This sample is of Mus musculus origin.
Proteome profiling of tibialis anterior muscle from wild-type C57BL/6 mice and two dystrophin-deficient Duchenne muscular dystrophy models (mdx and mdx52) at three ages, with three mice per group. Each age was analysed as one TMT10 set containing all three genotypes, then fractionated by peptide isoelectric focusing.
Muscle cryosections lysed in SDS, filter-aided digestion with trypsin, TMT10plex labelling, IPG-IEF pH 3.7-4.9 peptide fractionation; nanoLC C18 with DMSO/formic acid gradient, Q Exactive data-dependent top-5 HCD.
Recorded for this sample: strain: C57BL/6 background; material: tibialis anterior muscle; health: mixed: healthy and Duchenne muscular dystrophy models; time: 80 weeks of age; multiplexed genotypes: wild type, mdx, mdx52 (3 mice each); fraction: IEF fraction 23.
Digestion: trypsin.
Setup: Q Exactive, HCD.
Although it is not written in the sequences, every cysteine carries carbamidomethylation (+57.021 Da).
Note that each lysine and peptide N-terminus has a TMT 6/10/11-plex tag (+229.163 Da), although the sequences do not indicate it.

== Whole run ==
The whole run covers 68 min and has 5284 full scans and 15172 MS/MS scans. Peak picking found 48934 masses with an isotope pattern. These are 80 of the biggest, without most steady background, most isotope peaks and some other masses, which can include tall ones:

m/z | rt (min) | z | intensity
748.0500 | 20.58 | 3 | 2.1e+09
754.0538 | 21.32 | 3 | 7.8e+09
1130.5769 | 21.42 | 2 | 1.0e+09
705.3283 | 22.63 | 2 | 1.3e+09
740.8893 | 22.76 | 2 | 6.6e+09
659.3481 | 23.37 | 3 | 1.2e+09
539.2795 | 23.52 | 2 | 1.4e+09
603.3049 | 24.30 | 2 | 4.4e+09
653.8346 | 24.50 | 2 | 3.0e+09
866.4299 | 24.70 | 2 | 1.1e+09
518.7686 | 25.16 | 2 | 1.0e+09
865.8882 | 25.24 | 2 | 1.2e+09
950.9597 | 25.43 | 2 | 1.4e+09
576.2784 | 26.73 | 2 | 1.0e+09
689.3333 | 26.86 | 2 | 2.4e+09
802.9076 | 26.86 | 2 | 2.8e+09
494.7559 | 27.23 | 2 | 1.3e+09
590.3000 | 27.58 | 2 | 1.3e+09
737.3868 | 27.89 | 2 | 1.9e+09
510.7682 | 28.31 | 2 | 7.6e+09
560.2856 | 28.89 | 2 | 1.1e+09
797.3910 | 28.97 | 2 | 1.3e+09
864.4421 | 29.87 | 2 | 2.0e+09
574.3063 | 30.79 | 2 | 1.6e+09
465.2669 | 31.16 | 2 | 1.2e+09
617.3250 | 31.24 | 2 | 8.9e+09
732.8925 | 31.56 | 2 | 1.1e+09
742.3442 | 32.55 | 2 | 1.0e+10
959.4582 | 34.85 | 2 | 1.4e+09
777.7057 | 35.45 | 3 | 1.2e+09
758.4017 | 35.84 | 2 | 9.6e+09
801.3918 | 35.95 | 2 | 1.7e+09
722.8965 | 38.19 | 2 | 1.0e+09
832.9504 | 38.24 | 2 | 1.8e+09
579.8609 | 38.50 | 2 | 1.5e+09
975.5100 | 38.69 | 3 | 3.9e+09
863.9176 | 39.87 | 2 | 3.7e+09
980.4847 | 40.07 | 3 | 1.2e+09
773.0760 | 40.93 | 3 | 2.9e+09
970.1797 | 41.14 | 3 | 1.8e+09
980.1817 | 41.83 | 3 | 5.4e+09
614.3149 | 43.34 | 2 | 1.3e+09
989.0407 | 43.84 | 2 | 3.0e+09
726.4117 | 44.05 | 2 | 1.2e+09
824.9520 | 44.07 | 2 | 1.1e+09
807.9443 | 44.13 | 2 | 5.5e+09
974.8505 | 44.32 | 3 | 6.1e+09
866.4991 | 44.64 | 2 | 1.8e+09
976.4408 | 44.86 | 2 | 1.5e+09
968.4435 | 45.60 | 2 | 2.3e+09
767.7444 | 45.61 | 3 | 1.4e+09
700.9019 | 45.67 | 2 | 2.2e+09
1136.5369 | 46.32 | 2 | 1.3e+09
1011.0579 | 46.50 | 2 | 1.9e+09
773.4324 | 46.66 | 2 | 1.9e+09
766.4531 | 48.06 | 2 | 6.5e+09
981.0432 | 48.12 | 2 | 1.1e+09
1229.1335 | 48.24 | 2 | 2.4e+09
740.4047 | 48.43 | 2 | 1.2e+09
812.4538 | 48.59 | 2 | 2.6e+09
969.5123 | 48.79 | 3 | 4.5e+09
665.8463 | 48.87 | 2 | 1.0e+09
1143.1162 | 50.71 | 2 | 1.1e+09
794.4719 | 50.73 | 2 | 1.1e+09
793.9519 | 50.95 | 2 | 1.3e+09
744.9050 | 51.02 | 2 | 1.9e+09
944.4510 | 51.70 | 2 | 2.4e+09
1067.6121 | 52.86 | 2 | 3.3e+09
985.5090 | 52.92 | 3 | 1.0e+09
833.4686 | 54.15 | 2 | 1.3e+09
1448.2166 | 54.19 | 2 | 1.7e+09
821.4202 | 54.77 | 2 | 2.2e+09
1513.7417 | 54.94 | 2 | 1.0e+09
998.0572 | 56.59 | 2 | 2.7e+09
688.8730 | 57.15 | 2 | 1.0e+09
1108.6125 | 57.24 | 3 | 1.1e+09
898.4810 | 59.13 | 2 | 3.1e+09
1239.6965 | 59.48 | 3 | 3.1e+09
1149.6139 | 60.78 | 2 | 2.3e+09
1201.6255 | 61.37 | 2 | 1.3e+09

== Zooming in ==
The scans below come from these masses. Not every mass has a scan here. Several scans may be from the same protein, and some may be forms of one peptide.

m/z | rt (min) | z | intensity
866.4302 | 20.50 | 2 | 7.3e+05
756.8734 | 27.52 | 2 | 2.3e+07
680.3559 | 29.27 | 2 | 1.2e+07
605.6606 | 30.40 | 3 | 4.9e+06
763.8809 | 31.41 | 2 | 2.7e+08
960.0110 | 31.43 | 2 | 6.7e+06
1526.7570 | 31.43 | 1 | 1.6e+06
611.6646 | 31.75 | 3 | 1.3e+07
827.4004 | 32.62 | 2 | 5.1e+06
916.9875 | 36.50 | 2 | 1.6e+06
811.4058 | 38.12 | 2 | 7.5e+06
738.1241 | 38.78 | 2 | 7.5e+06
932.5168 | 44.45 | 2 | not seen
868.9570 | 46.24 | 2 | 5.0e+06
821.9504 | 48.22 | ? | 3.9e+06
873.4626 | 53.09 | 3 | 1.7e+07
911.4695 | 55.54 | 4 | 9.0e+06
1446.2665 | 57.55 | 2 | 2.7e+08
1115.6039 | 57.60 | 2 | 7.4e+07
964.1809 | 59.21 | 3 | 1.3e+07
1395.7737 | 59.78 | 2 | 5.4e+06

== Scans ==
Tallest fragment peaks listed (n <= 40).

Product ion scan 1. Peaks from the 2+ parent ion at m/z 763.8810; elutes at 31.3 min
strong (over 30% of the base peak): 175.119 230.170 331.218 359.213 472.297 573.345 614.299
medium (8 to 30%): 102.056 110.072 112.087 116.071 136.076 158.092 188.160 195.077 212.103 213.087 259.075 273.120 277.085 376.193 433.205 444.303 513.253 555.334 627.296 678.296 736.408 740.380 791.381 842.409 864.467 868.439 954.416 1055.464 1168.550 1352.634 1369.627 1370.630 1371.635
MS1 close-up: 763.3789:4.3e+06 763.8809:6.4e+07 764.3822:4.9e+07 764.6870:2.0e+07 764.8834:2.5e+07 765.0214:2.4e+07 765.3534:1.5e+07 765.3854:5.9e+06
First choice: ELTYQTEE[Methyl]DR
Estimated probability: 0.85
Assignments: imm(E) = 102.056 | imm(R-NH3) = 112.087 | imm(Y) = 136.076 | y1-NH3 = 158.092 | y1 = 175.119 | cleaved tag = 230.170 | y2-NH3 = 273.120 | a1 = 331.218 | b1 = 359.213 | y3 = 433.205 | a2 = 444.303 | b2 = 472.297 | b3-H2O = 555.334 | b3 = 573.345 | b4 = 736.408 | b5 = 864.467 | y7 = 954.416 | y8 = 1055.464 | y9 = 1168.550 | b9 = 1352.634

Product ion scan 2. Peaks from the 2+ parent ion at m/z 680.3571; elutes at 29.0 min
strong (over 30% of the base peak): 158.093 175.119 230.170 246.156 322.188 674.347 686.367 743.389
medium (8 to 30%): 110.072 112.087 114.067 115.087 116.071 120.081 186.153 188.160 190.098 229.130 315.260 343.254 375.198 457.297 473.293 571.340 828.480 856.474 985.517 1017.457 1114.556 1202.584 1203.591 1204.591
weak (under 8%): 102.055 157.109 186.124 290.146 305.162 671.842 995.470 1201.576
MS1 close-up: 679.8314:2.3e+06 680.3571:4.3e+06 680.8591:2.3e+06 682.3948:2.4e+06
First choice: LNNDGLEEAR
Estimated probability: 0.99
Assignments: imm(E) = 102.055 | imm(R-NH3) = 112.087 | y1-H2O = 157.109 | y1-NH3 = 158.093 | y1 = 175.119 | y2-NH3 = 229.130 | cleaved tag = 230.170 | y2 = 246.156 | a1 = 315.260 | b1 = 343.254 | y3 = 375.198 | b2 = 457.297 | b3 = 571.340 | prec-NH3(2+) = 671.842 | y6 = 674.347 | b4 = 686.367 | b5 = 743.389 | a6 = 828.480 | b6 = 856.474 | b7 = 985.517 | y9 = 1017.457 | b8 = 1114.556

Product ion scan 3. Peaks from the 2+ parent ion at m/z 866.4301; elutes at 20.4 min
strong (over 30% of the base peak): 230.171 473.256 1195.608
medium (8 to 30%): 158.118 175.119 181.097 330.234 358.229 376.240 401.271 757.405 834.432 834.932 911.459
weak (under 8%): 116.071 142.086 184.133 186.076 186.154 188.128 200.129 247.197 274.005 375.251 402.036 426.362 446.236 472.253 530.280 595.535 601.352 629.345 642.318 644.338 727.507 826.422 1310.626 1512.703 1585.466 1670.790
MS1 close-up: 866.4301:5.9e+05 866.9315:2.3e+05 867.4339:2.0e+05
First choice: QN[Deamidated]GVQPSM[Oxidation]PTAAER
Estimated probability: 0.90
Not ruled out: QN[Deamidated]GVQP[Oxidation]SMPTAAER (confidence 0.05)
The peaks do not settle the modification site.
Assignments for the leading candidate: y1 = 175.119 | cleaved tag = 230.171 | a1 = 330.234 | b1 = 358.229 | y4 = 446.236 | b2 = 473.256 | b3 = 530.280 | a4 = 601.352 | b4 = 629.345 | y6 = 644.338 | b5 = 757.405 | prec-CH4SO(2+) = 834.432 | prec-CH4SO(2+) isotope = 834.932 | y9-CH4SO = 911.459 | y12-CH4SO = 1195.608 | y13-CH4SO = 1310.626

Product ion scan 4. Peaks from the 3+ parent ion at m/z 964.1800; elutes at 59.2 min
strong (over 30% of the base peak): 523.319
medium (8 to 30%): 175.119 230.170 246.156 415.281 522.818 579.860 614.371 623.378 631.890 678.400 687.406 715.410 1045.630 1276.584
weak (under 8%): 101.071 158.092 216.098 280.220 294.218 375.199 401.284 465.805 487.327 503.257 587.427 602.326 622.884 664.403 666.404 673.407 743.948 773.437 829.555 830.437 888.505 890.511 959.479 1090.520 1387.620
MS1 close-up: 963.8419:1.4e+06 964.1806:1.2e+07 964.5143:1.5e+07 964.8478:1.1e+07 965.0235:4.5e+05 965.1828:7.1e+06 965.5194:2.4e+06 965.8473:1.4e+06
First choice: KLETDISQIQGEMEDIVQEAR
Estimated probability: 0.99
Assignments: imm(Q) = 101.071 | y1-NH3 = 158.092 | y1 = 175.119 | int. SQ = 216.098 | cleaved tag = 230.170 | y2 = 246.156 | b1(2+) = 294.218 | y3 = 375.199 | b3(2+) = 415.281 | b4(2+) = 465.805 | y4 = 503.257 | b5(2+) = 523.319 | b6(2+) = 579.860 | b1 = 587.427 | y5 = 602.326 | b7-H2O(2+) = 614.371 | b7(2+) = 623.378 | b8-H2O(2+) = 678.400 | b8(2+) = 687.406 | y6 = 715.410 | b9(2+) = 743.948 | b3 = 829.555 | y7 = 830.437 | y8 = 959.479 | b5 = 1045.630 | y9 = 1090.520 | y11 = 1276.584 | y12-NH3 = 1387.620

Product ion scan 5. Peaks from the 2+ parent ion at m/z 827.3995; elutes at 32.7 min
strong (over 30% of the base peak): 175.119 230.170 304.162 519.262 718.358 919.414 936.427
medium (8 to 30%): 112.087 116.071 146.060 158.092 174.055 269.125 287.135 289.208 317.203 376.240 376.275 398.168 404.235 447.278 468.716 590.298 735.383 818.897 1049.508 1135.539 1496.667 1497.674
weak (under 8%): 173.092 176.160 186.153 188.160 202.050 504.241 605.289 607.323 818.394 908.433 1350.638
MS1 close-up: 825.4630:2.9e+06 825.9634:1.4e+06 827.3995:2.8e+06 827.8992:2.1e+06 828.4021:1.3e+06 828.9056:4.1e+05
First choice: SSDAQW[Dioxidation]LTAEER
Estimated probability: 0.85
Assignments: imm(R-NH3) = 112.087 | y1-NH3 = 158.092 | int. TA = 173.092 | y1 = 175.119 | cleaved tag = 230.170 | y2-NH3 = 287.135 | a1 = 289.208 | y2 = 304.162 | b1 = 317.203 | a2 = 376.240 | b2 = 404.235 | y4 = 504.241 | b3 = 519.262 | b4 = 590.298 | y5 = 605.289 | b5 = 718.358 | prec-H2O(2+) = 818.394 | prec-H2O(2+) isotope = 818.897 | a6 = 908.433 | b6 = 936.427 | b7 = 1049.508 | y9 = 1135.539 | b10 = 1350.638

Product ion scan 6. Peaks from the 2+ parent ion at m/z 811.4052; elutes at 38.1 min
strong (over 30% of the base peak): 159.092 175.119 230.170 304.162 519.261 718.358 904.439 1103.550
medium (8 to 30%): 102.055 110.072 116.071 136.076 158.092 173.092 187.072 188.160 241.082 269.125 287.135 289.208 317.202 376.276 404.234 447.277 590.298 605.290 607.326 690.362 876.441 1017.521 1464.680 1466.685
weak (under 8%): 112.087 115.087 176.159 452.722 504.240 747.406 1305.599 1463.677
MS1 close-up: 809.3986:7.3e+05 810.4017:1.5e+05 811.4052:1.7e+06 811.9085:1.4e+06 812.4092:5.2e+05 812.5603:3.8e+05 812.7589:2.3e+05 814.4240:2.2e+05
Relative to scan 5, the neutral mass is about 31.99 Da lighter. Recurring here: that scan's b2, b3, b4, b5, y1, y2, y4 and y5. Moved by the same mass: scan 5's b6 to 904.439, b7 to 1017.521, y9 to 1103.550.
First choice: SSDAQWLTAEER
Estimated probability: 0.99
Assignments: imm(E) = 102.055 | imm(R-NH3) = 112.087 | y1-NH3 = 158.092 | imm(W) = 159.092 | int. TA = 173.092 | y1 = 175.119 | int. DA = 187.072 | cleaved tag = 230.170 | y2-NH3 = 287.135 | a1 = 289.208 | y2 = 304.162 | b1 = 317.202 | b2 = 404.234 | y4 = 504.240 | b3 = 519.261 | b4 = 590.298 | y5 = 605.290 | a5 = 690.362 | b5 = 718.358 | a6 = 876.441 | b6 = 904.439 | b7 = 1017.521 | y9 = 1103.550 | y11 = 1305.599

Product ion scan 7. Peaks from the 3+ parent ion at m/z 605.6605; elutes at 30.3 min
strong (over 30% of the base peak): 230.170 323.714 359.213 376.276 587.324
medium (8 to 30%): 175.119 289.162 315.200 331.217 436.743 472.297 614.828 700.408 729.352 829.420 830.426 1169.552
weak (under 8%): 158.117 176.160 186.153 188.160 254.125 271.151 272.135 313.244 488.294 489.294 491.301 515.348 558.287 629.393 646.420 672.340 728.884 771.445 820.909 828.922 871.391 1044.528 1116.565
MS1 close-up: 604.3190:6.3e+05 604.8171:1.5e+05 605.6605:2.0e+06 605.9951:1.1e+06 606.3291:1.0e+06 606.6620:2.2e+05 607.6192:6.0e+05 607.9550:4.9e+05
First choice: ELDIAGDED[Dehydrated]NRK
Estimated probability: 0.75
Not ruled out: ELDIAGDE[Dehydrated]DNRK (confidence 0.10); ELDIAGD[Dehydrated]EDNRK (confidence 0.05)
The peaks do not settle the modification site.
Assignments for the leading candidate: cleaved tag = 230.170 | int. NR = 271.151 | y3-NH3(2+) = 315.200 | y3(2+) = 323.714 | a1 = 331.217 | b1 = 359.213 | y1 = 376.276 | y5(2+) = 436.743 | b2 = 472.297 | y2-NH3 = 515.348 | y8(2+) = 558.287 | b3 = 587.324 | y9(2+) = 614.828 | y3-NH3 = 629.393 | y3 = 646.420 | y10(2+) = 672.340 | b4 = 700.408 | y11(2+) = 728.884 | b5 = 771.445 | y7 = 1044.528 | b9 = 1169.552

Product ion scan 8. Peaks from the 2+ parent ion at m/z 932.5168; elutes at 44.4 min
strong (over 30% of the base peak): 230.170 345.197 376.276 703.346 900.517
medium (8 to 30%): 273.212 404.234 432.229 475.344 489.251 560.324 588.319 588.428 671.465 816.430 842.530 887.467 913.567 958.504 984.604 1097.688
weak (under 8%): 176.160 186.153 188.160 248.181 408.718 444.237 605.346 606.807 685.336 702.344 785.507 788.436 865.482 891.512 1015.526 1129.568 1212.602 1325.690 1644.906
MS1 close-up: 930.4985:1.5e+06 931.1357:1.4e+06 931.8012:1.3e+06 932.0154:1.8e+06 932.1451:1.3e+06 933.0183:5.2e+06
First choice: DSGVDIAAGNM[Oxidation]LVK
Estimated probability: 0.99
Assignments: cleaved tag = 230.170 | b1 = 345.197 | y1 = 376.276 | a2 = 404.234 | b2 = 432.229 | y2 = 475.344 | b3 = 489.251 | a4 = 560.324 | b4 = 588.319 | y3 = 588.428 | y4-CH4SO = 671.465 | b5-H2O = 685.336 | b5 = 703.346 | y5-CH4SO = 785.507 | a6 = 788.436 | b6 = 816.430 | y6-CH4SO = 842.530 | b7 = 887.467 | prec-CH4SO(2+) = 900.517 | y7-CH4SO = 913.567 | b8 = 958.504 | y8-CH4SO = 984.604 | b9 = 1015.526 | y9-CH4SO = 1097.688 | b10 = 1129.568 | b11-CH4SO = 1212.602 | b12-CH4SO = 1325.690

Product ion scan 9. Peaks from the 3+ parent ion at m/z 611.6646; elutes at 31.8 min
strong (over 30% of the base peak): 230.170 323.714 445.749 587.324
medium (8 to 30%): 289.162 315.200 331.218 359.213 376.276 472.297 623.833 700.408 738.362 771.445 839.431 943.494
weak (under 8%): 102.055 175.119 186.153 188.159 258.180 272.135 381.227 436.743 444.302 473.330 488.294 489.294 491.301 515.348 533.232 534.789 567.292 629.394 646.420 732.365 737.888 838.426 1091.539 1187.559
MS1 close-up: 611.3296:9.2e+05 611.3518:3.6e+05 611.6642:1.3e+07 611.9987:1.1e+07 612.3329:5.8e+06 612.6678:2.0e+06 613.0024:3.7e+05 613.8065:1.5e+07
First choice: ELDIAGDEDNRK
Estimated probability: 0.99
Assignments: imm(E) = 102.055 | cleaved tag = 230.170 | y2-NH3(2+) = 258.180 | y3-NH3(2+) = 315.200 | y3(2+) = 323.714 | a1 = 331.218 | b1 = 359.213 | y1 = 376.276 | y4(2+) = 381.227 | y5-H2O(2+) = 436.743 | a2 = 444.302 | y5(2+) = 445.749 | b2 = 472.297 | y2-NH3 = 515.348 | y8(2+) = 567.292 | b3 = 587.324 | y9(2+) = 623.833 | y3-NH3 = 629.394 | y3 = 646.420 | b4 = 700.408 | y11(2+) = 737.888 | b5 = 771.445 | b7 = 943.494 | b9 = 1187.559

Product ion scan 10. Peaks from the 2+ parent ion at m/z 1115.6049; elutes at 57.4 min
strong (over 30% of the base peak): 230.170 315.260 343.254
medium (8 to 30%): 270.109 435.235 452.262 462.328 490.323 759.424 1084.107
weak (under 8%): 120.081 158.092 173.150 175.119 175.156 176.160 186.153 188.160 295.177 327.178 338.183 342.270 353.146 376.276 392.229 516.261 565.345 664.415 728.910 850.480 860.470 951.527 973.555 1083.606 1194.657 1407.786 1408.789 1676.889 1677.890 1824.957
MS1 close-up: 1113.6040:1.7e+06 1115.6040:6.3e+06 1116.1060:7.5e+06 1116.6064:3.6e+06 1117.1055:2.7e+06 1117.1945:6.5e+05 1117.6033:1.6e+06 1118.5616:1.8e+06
First choice: IFPGDTILETGEVIPPM[Oxidation]R
Estimated probability: 0.90
Assignments: imm(F) = 120.081 | y1-NH3 = 158.092 | y1 = 175.119 | cleaved tag = 230.170 | int. PGD = 270.109 | a1 = 315.260 | b1 = 343.254 | y4-CH4SO = 452.262 | a2 = 462.328 | b2 = 490.323 | y4 = 516.261 | y5-CH4SO = 565.345 | y6-CH4SO = 664.415 | b5 = 759.424 | y8-CH4SO = 850.480 | b6 = 860.470 | y9-CH4SO = 951.527 | b7 = 973.555 | prec-CH4SO(2+) = 1083.606 | prec-CH4SO(2+) isotope = 1084.107 | y13-CH4SO = 1407.786 | y13-CH4SO isotope = 1408.789 | y16-CH4SO = 1676.889 | y16-CH4SO isotope = 1677.890

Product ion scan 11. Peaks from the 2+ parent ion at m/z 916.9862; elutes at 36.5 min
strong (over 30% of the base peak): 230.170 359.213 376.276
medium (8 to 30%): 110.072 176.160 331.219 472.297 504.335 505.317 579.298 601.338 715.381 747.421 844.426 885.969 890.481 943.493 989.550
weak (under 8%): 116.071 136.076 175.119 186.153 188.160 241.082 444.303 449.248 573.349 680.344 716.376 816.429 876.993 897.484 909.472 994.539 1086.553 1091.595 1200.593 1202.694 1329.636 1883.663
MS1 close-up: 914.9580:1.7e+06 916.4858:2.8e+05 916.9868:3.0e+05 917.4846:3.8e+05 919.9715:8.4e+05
First choice: ELENEVE[Methyl]NEQK
Estimated probability: 0.90
Assignments: cleaved tag = 230.170 | a1 = 331.219 | b1 = 359.213 | y1 = 376.276 | a2 = 444.303 | b2 = 472.297 | y2 = 504.335 | a3 = 573.349 | b3 = 601.338 | b4 = 715.381 | y4 = 747.421 | a5 = 816.429 | b5 = 844.426 | y5 = 890.481 | b6 = 943.493 | y6 = 989.550 | b7 = 1086.553 | b8 = 1200.593 | b9 = 1329.636

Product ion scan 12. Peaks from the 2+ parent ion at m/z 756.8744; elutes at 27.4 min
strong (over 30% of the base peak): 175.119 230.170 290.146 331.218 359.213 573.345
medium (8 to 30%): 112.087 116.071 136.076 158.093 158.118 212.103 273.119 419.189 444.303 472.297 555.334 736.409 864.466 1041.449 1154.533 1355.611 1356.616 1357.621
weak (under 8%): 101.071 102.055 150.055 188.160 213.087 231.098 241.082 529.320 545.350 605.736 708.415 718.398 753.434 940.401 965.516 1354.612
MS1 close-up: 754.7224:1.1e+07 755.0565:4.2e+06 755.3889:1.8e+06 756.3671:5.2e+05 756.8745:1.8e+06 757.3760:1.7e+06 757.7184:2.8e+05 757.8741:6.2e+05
Relative to scan 1, the neutral mass is about 14.01 Da lighter. The peaks in common include scan 1's b1, b2, b3, b4, b5 and y1. Shifted by that mass: scan 1's y3 to 419.189, y7 to 940.401, y8 to 1041.449, y9 to 1154.533.
First choice: ELTYQTEEDR
Estimated probability: 0.99
Assignments: imm(Q) = 101.071 | imm(E) = 102.055 | imm(R-NH3) = 112.087 | imm(Y) = 136.076 | y1-NH3 = 158.093 | y1 = 175.119 | int. TE-H2O = 213.087 | cleaved tag = 230.170 | int. TE = 231.098 | y2-NH3 = 273.119 | y2 = 290.146 | a1 = 331.218 | b1 = 359.213 | y3 = 419.189 | a2 = 444.303 | b2 = 472.297 | a3 = 545.350 | b3-H2O = 555.334 | b3 = 573.345 | a4 = 708.415 | b4-H2O = 718.398 | b4 = 736.409 | b5 = 864.466 | y7 = 940.401 | b6 = 965.516 | y8 = 1041.449 | y9 = 1154.533

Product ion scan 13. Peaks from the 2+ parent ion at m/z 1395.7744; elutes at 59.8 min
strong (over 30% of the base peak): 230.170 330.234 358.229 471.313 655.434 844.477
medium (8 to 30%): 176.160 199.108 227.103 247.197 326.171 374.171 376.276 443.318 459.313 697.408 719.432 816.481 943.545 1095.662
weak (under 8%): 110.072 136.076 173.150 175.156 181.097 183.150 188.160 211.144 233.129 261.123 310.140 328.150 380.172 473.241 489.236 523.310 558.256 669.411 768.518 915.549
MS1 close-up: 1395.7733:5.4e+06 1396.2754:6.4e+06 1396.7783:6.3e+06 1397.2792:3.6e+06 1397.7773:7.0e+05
First choice: QLPEFVPLDYSIPTEIPVM[Oxidation]K
Estimated probability: 0.90
Assignments: imm(Y) = 136.076 | int. PT-H2O = 181.097 | int. LP-CO = 183.150 | int. PT = 199.108 | int. LP = 211.144 | int. PE = 227.103 | cleaved tag = 230.170 | int. PTE-H2O = 310.140 | int. PLD = 326.171 | int. PTE = 328.150 | a1 = 330.234 | b1 = 358.229 | int. PEF = 374.171 | y1 = 376.276 | a2 = 443.318 | y2-CH4SO = 459.313 | b2 = 471.313 | int. PEFV = 473.241 | int. PLDY = 489.236 | y2 = 523.310 | y4-CH4SO = 655.434 | a4 = 669.411 | b4 = 697.408 | y4 = 719.432 | y5-CH4SO = 768.518 | a5 = 816.481 | b5 = 844.477 | a6 = 915.549 | b6 = 943.545 | y8-CH4SO = 1095.662

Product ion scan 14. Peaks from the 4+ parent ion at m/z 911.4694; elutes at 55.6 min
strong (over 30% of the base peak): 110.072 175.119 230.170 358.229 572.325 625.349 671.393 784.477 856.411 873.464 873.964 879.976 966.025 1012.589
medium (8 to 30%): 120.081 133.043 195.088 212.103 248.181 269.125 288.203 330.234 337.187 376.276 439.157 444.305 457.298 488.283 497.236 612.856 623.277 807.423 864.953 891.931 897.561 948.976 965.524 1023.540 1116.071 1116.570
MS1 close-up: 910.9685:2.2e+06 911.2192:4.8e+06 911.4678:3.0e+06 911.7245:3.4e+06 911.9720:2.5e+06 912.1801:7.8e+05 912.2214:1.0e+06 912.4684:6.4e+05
First choice: QVDVLIDTCHGEDALPNGLDVTFEVTELRR with an M+2 precursor
Estimated probability: 0.90
Assignments: imm(H) = 110.072 | imm(F) = 120.081 | imm(C(cam)) = 133.043 | y1 = 175.119 | int. HG = 195.088 | int. PN = 212.103 | cleaved tag = 230.170 | int. PNG = 269.125 | a1 = 330.234 | b1 = 358.229 | int. HGED = 439.157 | y3 = 444.305 | b2 = 457.298 | int. PNGLD = 497.236 | b3 = 572.325 | y10(2+) = 625.349 | b4 = 671.393 | b5 = 784.477 | b13(2+) = 856.411 | y15-NH3(2+) = 864.953 | y15(2+) = 873.464 | y15(2+) isotope = 873.964 | b14(2+) = 891.931 | b6 = 897.561 | y17(2+) = 965.524 | y17(2+) isotope = 966.025 | b7 = 1012.589 | y20(2+) = 1116.071 | y20(2+) isotope = 1116.570

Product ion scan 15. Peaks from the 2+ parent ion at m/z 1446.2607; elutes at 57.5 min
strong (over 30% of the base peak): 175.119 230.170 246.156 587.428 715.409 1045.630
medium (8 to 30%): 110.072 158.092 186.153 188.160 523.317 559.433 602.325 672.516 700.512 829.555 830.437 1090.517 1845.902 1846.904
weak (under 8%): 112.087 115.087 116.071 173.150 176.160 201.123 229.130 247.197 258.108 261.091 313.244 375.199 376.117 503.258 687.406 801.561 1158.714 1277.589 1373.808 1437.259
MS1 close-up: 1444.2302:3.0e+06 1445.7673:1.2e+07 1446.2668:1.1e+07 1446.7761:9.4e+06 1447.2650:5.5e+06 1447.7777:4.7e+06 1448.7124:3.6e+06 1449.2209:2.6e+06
First choice: KLETDISQIQGEMEDIVQEAR with an M+1 precursor
Estimated probability: 0.55
Not ruled out: KLETDISQIQ[Deamidated]GEMEDIVQEAR (confidence 0.30)
The extra dalton could be deamidation or an isotope peak.
Assignments for the leading candidate: imm(R-NH3) = 112.087 | y1-NH3 = 158.092 | y1 = 175.119 | int. IS = 201.123 | y2-NH3 = 229.130 | cleaved tag = 230.170 | y2 = 246.156 | int. QE = 258.108 | int. EM = 261.091 | y3 = 375.199 | int. MED = 376.117 | y4 = 503.258 | a1 = 559.433 | b1 = 587.428 | y5 = 602.325 | a2 = 672.516 | b2 = 700.512 | y6 = 715.409 | a3 = 801.561 | b3 = 829.555 | y7 = 830.437 | b5 = 1045.630 | y9 = 1090.517 | b6 = 1158.714 | b8 = 1373.808 | prec-NH3(2+) = 1437.259 | y16 = 1845.902 | y16 isotope = 1846.904

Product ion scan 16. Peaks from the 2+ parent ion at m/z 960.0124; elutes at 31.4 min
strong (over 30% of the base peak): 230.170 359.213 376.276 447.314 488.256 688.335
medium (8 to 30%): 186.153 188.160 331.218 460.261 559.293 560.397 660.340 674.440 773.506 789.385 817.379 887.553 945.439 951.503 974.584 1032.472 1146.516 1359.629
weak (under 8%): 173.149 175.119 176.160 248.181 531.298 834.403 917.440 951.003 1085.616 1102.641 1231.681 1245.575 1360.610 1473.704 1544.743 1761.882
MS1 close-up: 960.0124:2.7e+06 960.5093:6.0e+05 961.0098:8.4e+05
First choice: EEAEEQSNVNLAK
Estimated probability: 0.99
Assignments: cleaved tag = 230.170 | a1 = 331.218 | b1 = 359.213 | y1 = 376.276 | y2 = 447.314 | a2 = 460.261 | b2 = 488.256 | a3 = 531.298 | b3 = 559.293 | y3 = 560.397 | a4 = 660.340 | y4 = 674.440 | b4 = 688.335 | y5 = 773.506 | a5 = 789.385 | b5 = 817.379 | y6 = 887.553 | a6 = 917.440 | b6 = 945.439 | prec-H2O(2+) = 951.003 | prec-NH3(2+) = 951.503 | y7 = 974.584 | b7 = 1032.472 | y8-NH3 = 1085.616 | y8 = 1102.641 | b8 = 1146.516 | y9 = 1231.681 | b9 = 1245.575 | b10 = 1359.629

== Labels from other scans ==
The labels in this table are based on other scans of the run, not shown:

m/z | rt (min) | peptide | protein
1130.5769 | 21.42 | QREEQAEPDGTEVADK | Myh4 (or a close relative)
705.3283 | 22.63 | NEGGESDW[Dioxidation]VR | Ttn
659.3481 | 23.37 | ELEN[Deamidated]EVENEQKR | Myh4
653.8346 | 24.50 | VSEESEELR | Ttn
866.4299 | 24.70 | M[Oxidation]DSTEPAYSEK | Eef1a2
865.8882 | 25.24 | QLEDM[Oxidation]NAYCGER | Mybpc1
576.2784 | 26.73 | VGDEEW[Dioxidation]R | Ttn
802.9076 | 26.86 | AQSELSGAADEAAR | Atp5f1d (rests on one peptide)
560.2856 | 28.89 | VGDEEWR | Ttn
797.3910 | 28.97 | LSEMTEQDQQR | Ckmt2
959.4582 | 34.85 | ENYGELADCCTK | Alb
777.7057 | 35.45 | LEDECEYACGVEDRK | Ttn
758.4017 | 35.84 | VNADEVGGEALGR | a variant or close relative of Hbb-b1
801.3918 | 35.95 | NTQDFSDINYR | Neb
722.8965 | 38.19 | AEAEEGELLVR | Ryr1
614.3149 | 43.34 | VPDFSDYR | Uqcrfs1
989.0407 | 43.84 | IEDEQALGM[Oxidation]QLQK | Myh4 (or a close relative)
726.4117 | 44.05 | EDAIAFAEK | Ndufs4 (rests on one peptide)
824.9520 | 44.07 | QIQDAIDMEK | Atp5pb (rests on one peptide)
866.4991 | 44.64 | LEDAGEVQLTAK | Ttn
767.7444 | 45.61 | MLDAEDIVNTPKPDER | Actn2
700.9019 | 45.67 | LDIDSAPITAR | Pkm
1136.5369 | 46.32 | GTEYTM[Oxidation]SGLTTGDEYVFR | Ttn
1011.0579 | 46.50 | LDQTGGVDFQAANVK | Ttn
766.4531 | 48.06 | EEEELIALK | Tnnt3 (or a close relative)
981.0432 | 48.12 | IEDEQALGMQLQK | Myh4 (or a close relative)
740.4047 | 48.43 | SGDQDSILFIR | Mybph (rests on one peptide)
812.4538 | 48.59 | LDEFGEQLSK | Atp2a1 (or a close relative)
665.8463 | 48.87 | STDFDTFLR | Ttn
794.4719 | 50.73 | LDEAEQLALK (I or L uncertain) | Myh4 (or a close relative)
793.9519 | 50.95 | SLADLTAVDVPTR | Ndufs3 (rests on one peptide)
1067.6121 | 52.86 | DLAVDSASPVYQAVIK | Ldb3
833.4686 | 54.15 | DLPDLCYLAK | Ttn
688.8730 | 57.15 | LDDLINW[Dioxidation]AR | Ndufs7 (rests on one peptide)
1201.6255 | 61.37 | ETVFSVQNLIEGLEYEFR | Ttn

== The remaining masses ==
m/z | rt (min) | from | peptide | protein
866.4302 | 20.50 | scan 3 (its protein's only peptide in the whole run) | QN[Deamidated]GVQPSM[Oxidation]PTAAER (site uncertain) | Chchd7 (rests on one peptide)
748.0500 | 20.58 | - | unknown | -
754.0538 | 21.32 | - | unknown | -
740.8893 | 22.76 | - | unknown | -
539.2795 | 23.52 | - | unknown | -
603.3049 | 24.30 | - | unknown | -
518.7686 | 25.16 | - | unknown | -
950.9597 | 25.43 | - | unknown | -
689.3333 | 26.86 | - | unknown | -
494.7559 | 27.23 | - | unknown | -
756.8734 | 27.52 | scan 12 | ELTYQTEEDR | Myh4 (or a close relative)
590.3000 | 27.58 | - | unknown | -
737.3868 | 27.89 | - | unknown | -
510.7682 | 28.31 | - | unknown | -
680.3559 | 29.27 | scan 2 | LNNDGLEEAR | Bpgm
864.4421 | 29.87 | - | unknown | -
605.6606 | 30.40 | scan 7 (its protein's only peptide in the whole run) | ELDIAGDED[Dehydrated]NRK (site uncertain) | Sh3bgr (rests on one peptide)
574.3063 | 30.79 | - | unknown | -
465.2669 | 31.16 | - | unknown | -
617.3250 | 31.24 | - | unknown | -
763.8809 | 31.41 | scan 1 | ELTYQTEE[Methyl]DR | Myh4 (or a close relative)
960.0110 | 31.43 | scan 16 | EEAEEQSNVNLAK | Myh4 (or a close relative)
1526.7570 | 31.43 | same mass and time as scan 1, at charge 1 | ELTYQTEE[Methyl]DR | Myh4 (or a close relative)
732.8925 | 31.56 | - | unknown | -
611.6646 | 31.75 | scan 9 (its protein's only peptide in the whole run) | ELDIAGDEDNRK | Sh3bgr (rests on one peptide)
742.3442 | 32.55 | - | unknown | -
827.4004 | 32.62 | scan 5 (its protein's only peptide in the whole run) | SSDAQW[Dioxidation]LTAEER | Pcbd2 (rests on one peptide)
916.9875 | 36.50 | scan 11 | ELENEVE[Methyl]NEQK | Myh4
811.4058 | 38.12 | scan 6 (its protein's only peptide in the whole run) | SSDAQWLTAEER | Pcbd2 (rests on one peptide)
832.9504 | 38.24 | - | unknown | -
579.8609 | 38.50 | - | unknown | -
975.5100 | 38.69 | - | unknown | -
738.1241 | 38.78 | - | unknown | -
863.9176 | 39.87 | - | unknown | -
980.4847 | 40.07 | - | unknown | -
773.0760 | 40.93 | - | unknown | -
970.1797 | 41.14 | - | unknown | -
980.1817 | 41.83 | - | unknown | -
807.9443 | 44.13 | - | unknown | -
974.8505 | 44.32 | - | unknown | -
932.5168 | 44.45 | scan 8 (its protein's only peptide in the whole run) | DSGVDIAAGNM[Oxidation]LVK | Gart (rests on one peptide)
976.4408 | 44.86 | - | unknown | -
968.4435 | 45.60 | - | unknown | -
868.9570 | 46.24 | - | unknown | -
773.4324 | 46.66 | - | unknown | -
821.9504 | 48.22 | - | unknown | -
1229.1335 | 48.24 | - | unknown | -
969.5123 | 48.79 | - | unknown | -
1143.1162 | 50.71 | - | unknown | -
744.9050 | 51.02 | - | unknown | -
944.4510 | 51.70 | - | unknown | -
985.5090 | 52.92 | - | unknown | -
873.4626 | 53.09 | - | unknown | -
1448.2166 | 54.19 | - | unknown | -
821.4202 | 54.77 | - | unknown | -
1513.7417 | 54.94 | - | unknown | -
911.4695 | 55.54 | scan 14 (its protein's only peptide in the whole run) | QVDVLIDTCHGEDALPNGLDVTFEVTELRR with an M+2 precursor | Samm50 (rests on one peptide)
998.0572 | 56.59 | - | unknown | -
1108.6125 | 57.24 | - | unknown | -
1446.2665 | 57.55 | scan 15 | KLETDISQIQGEMEDIVQEAR with an M+1 precursor (uncertain) | Myh4 (or a close relative)
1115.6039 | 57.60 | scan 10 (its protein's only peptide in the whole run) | IFPGDTILETGEVIPPM[Oxidation]R | Ndufb6 (rests on one peptide)
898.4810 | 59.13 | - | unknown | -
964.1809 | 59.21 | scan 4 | KLETDISQIQGEMEDIVQEAR | Myh4 (or a close relative)
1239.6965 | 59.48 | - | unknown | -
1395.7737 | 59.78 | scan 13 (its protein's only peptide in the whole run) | QLPEFVPLDYSIPTEIPVM[Oxidation]K | Mrps30 (rests on one peptide)
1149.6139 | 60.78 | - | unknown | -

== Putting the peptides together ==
- Scans 1, 4, 11, 12, 15 and 16: 4 peptides of Myosin-4 (Myh4, Q5SX39). These scans cover residues 1733-1753, 1825-1835, 1853-1862 and 1887-1899 of its 1939 residues. 3 of the peptides could also come from a close relative.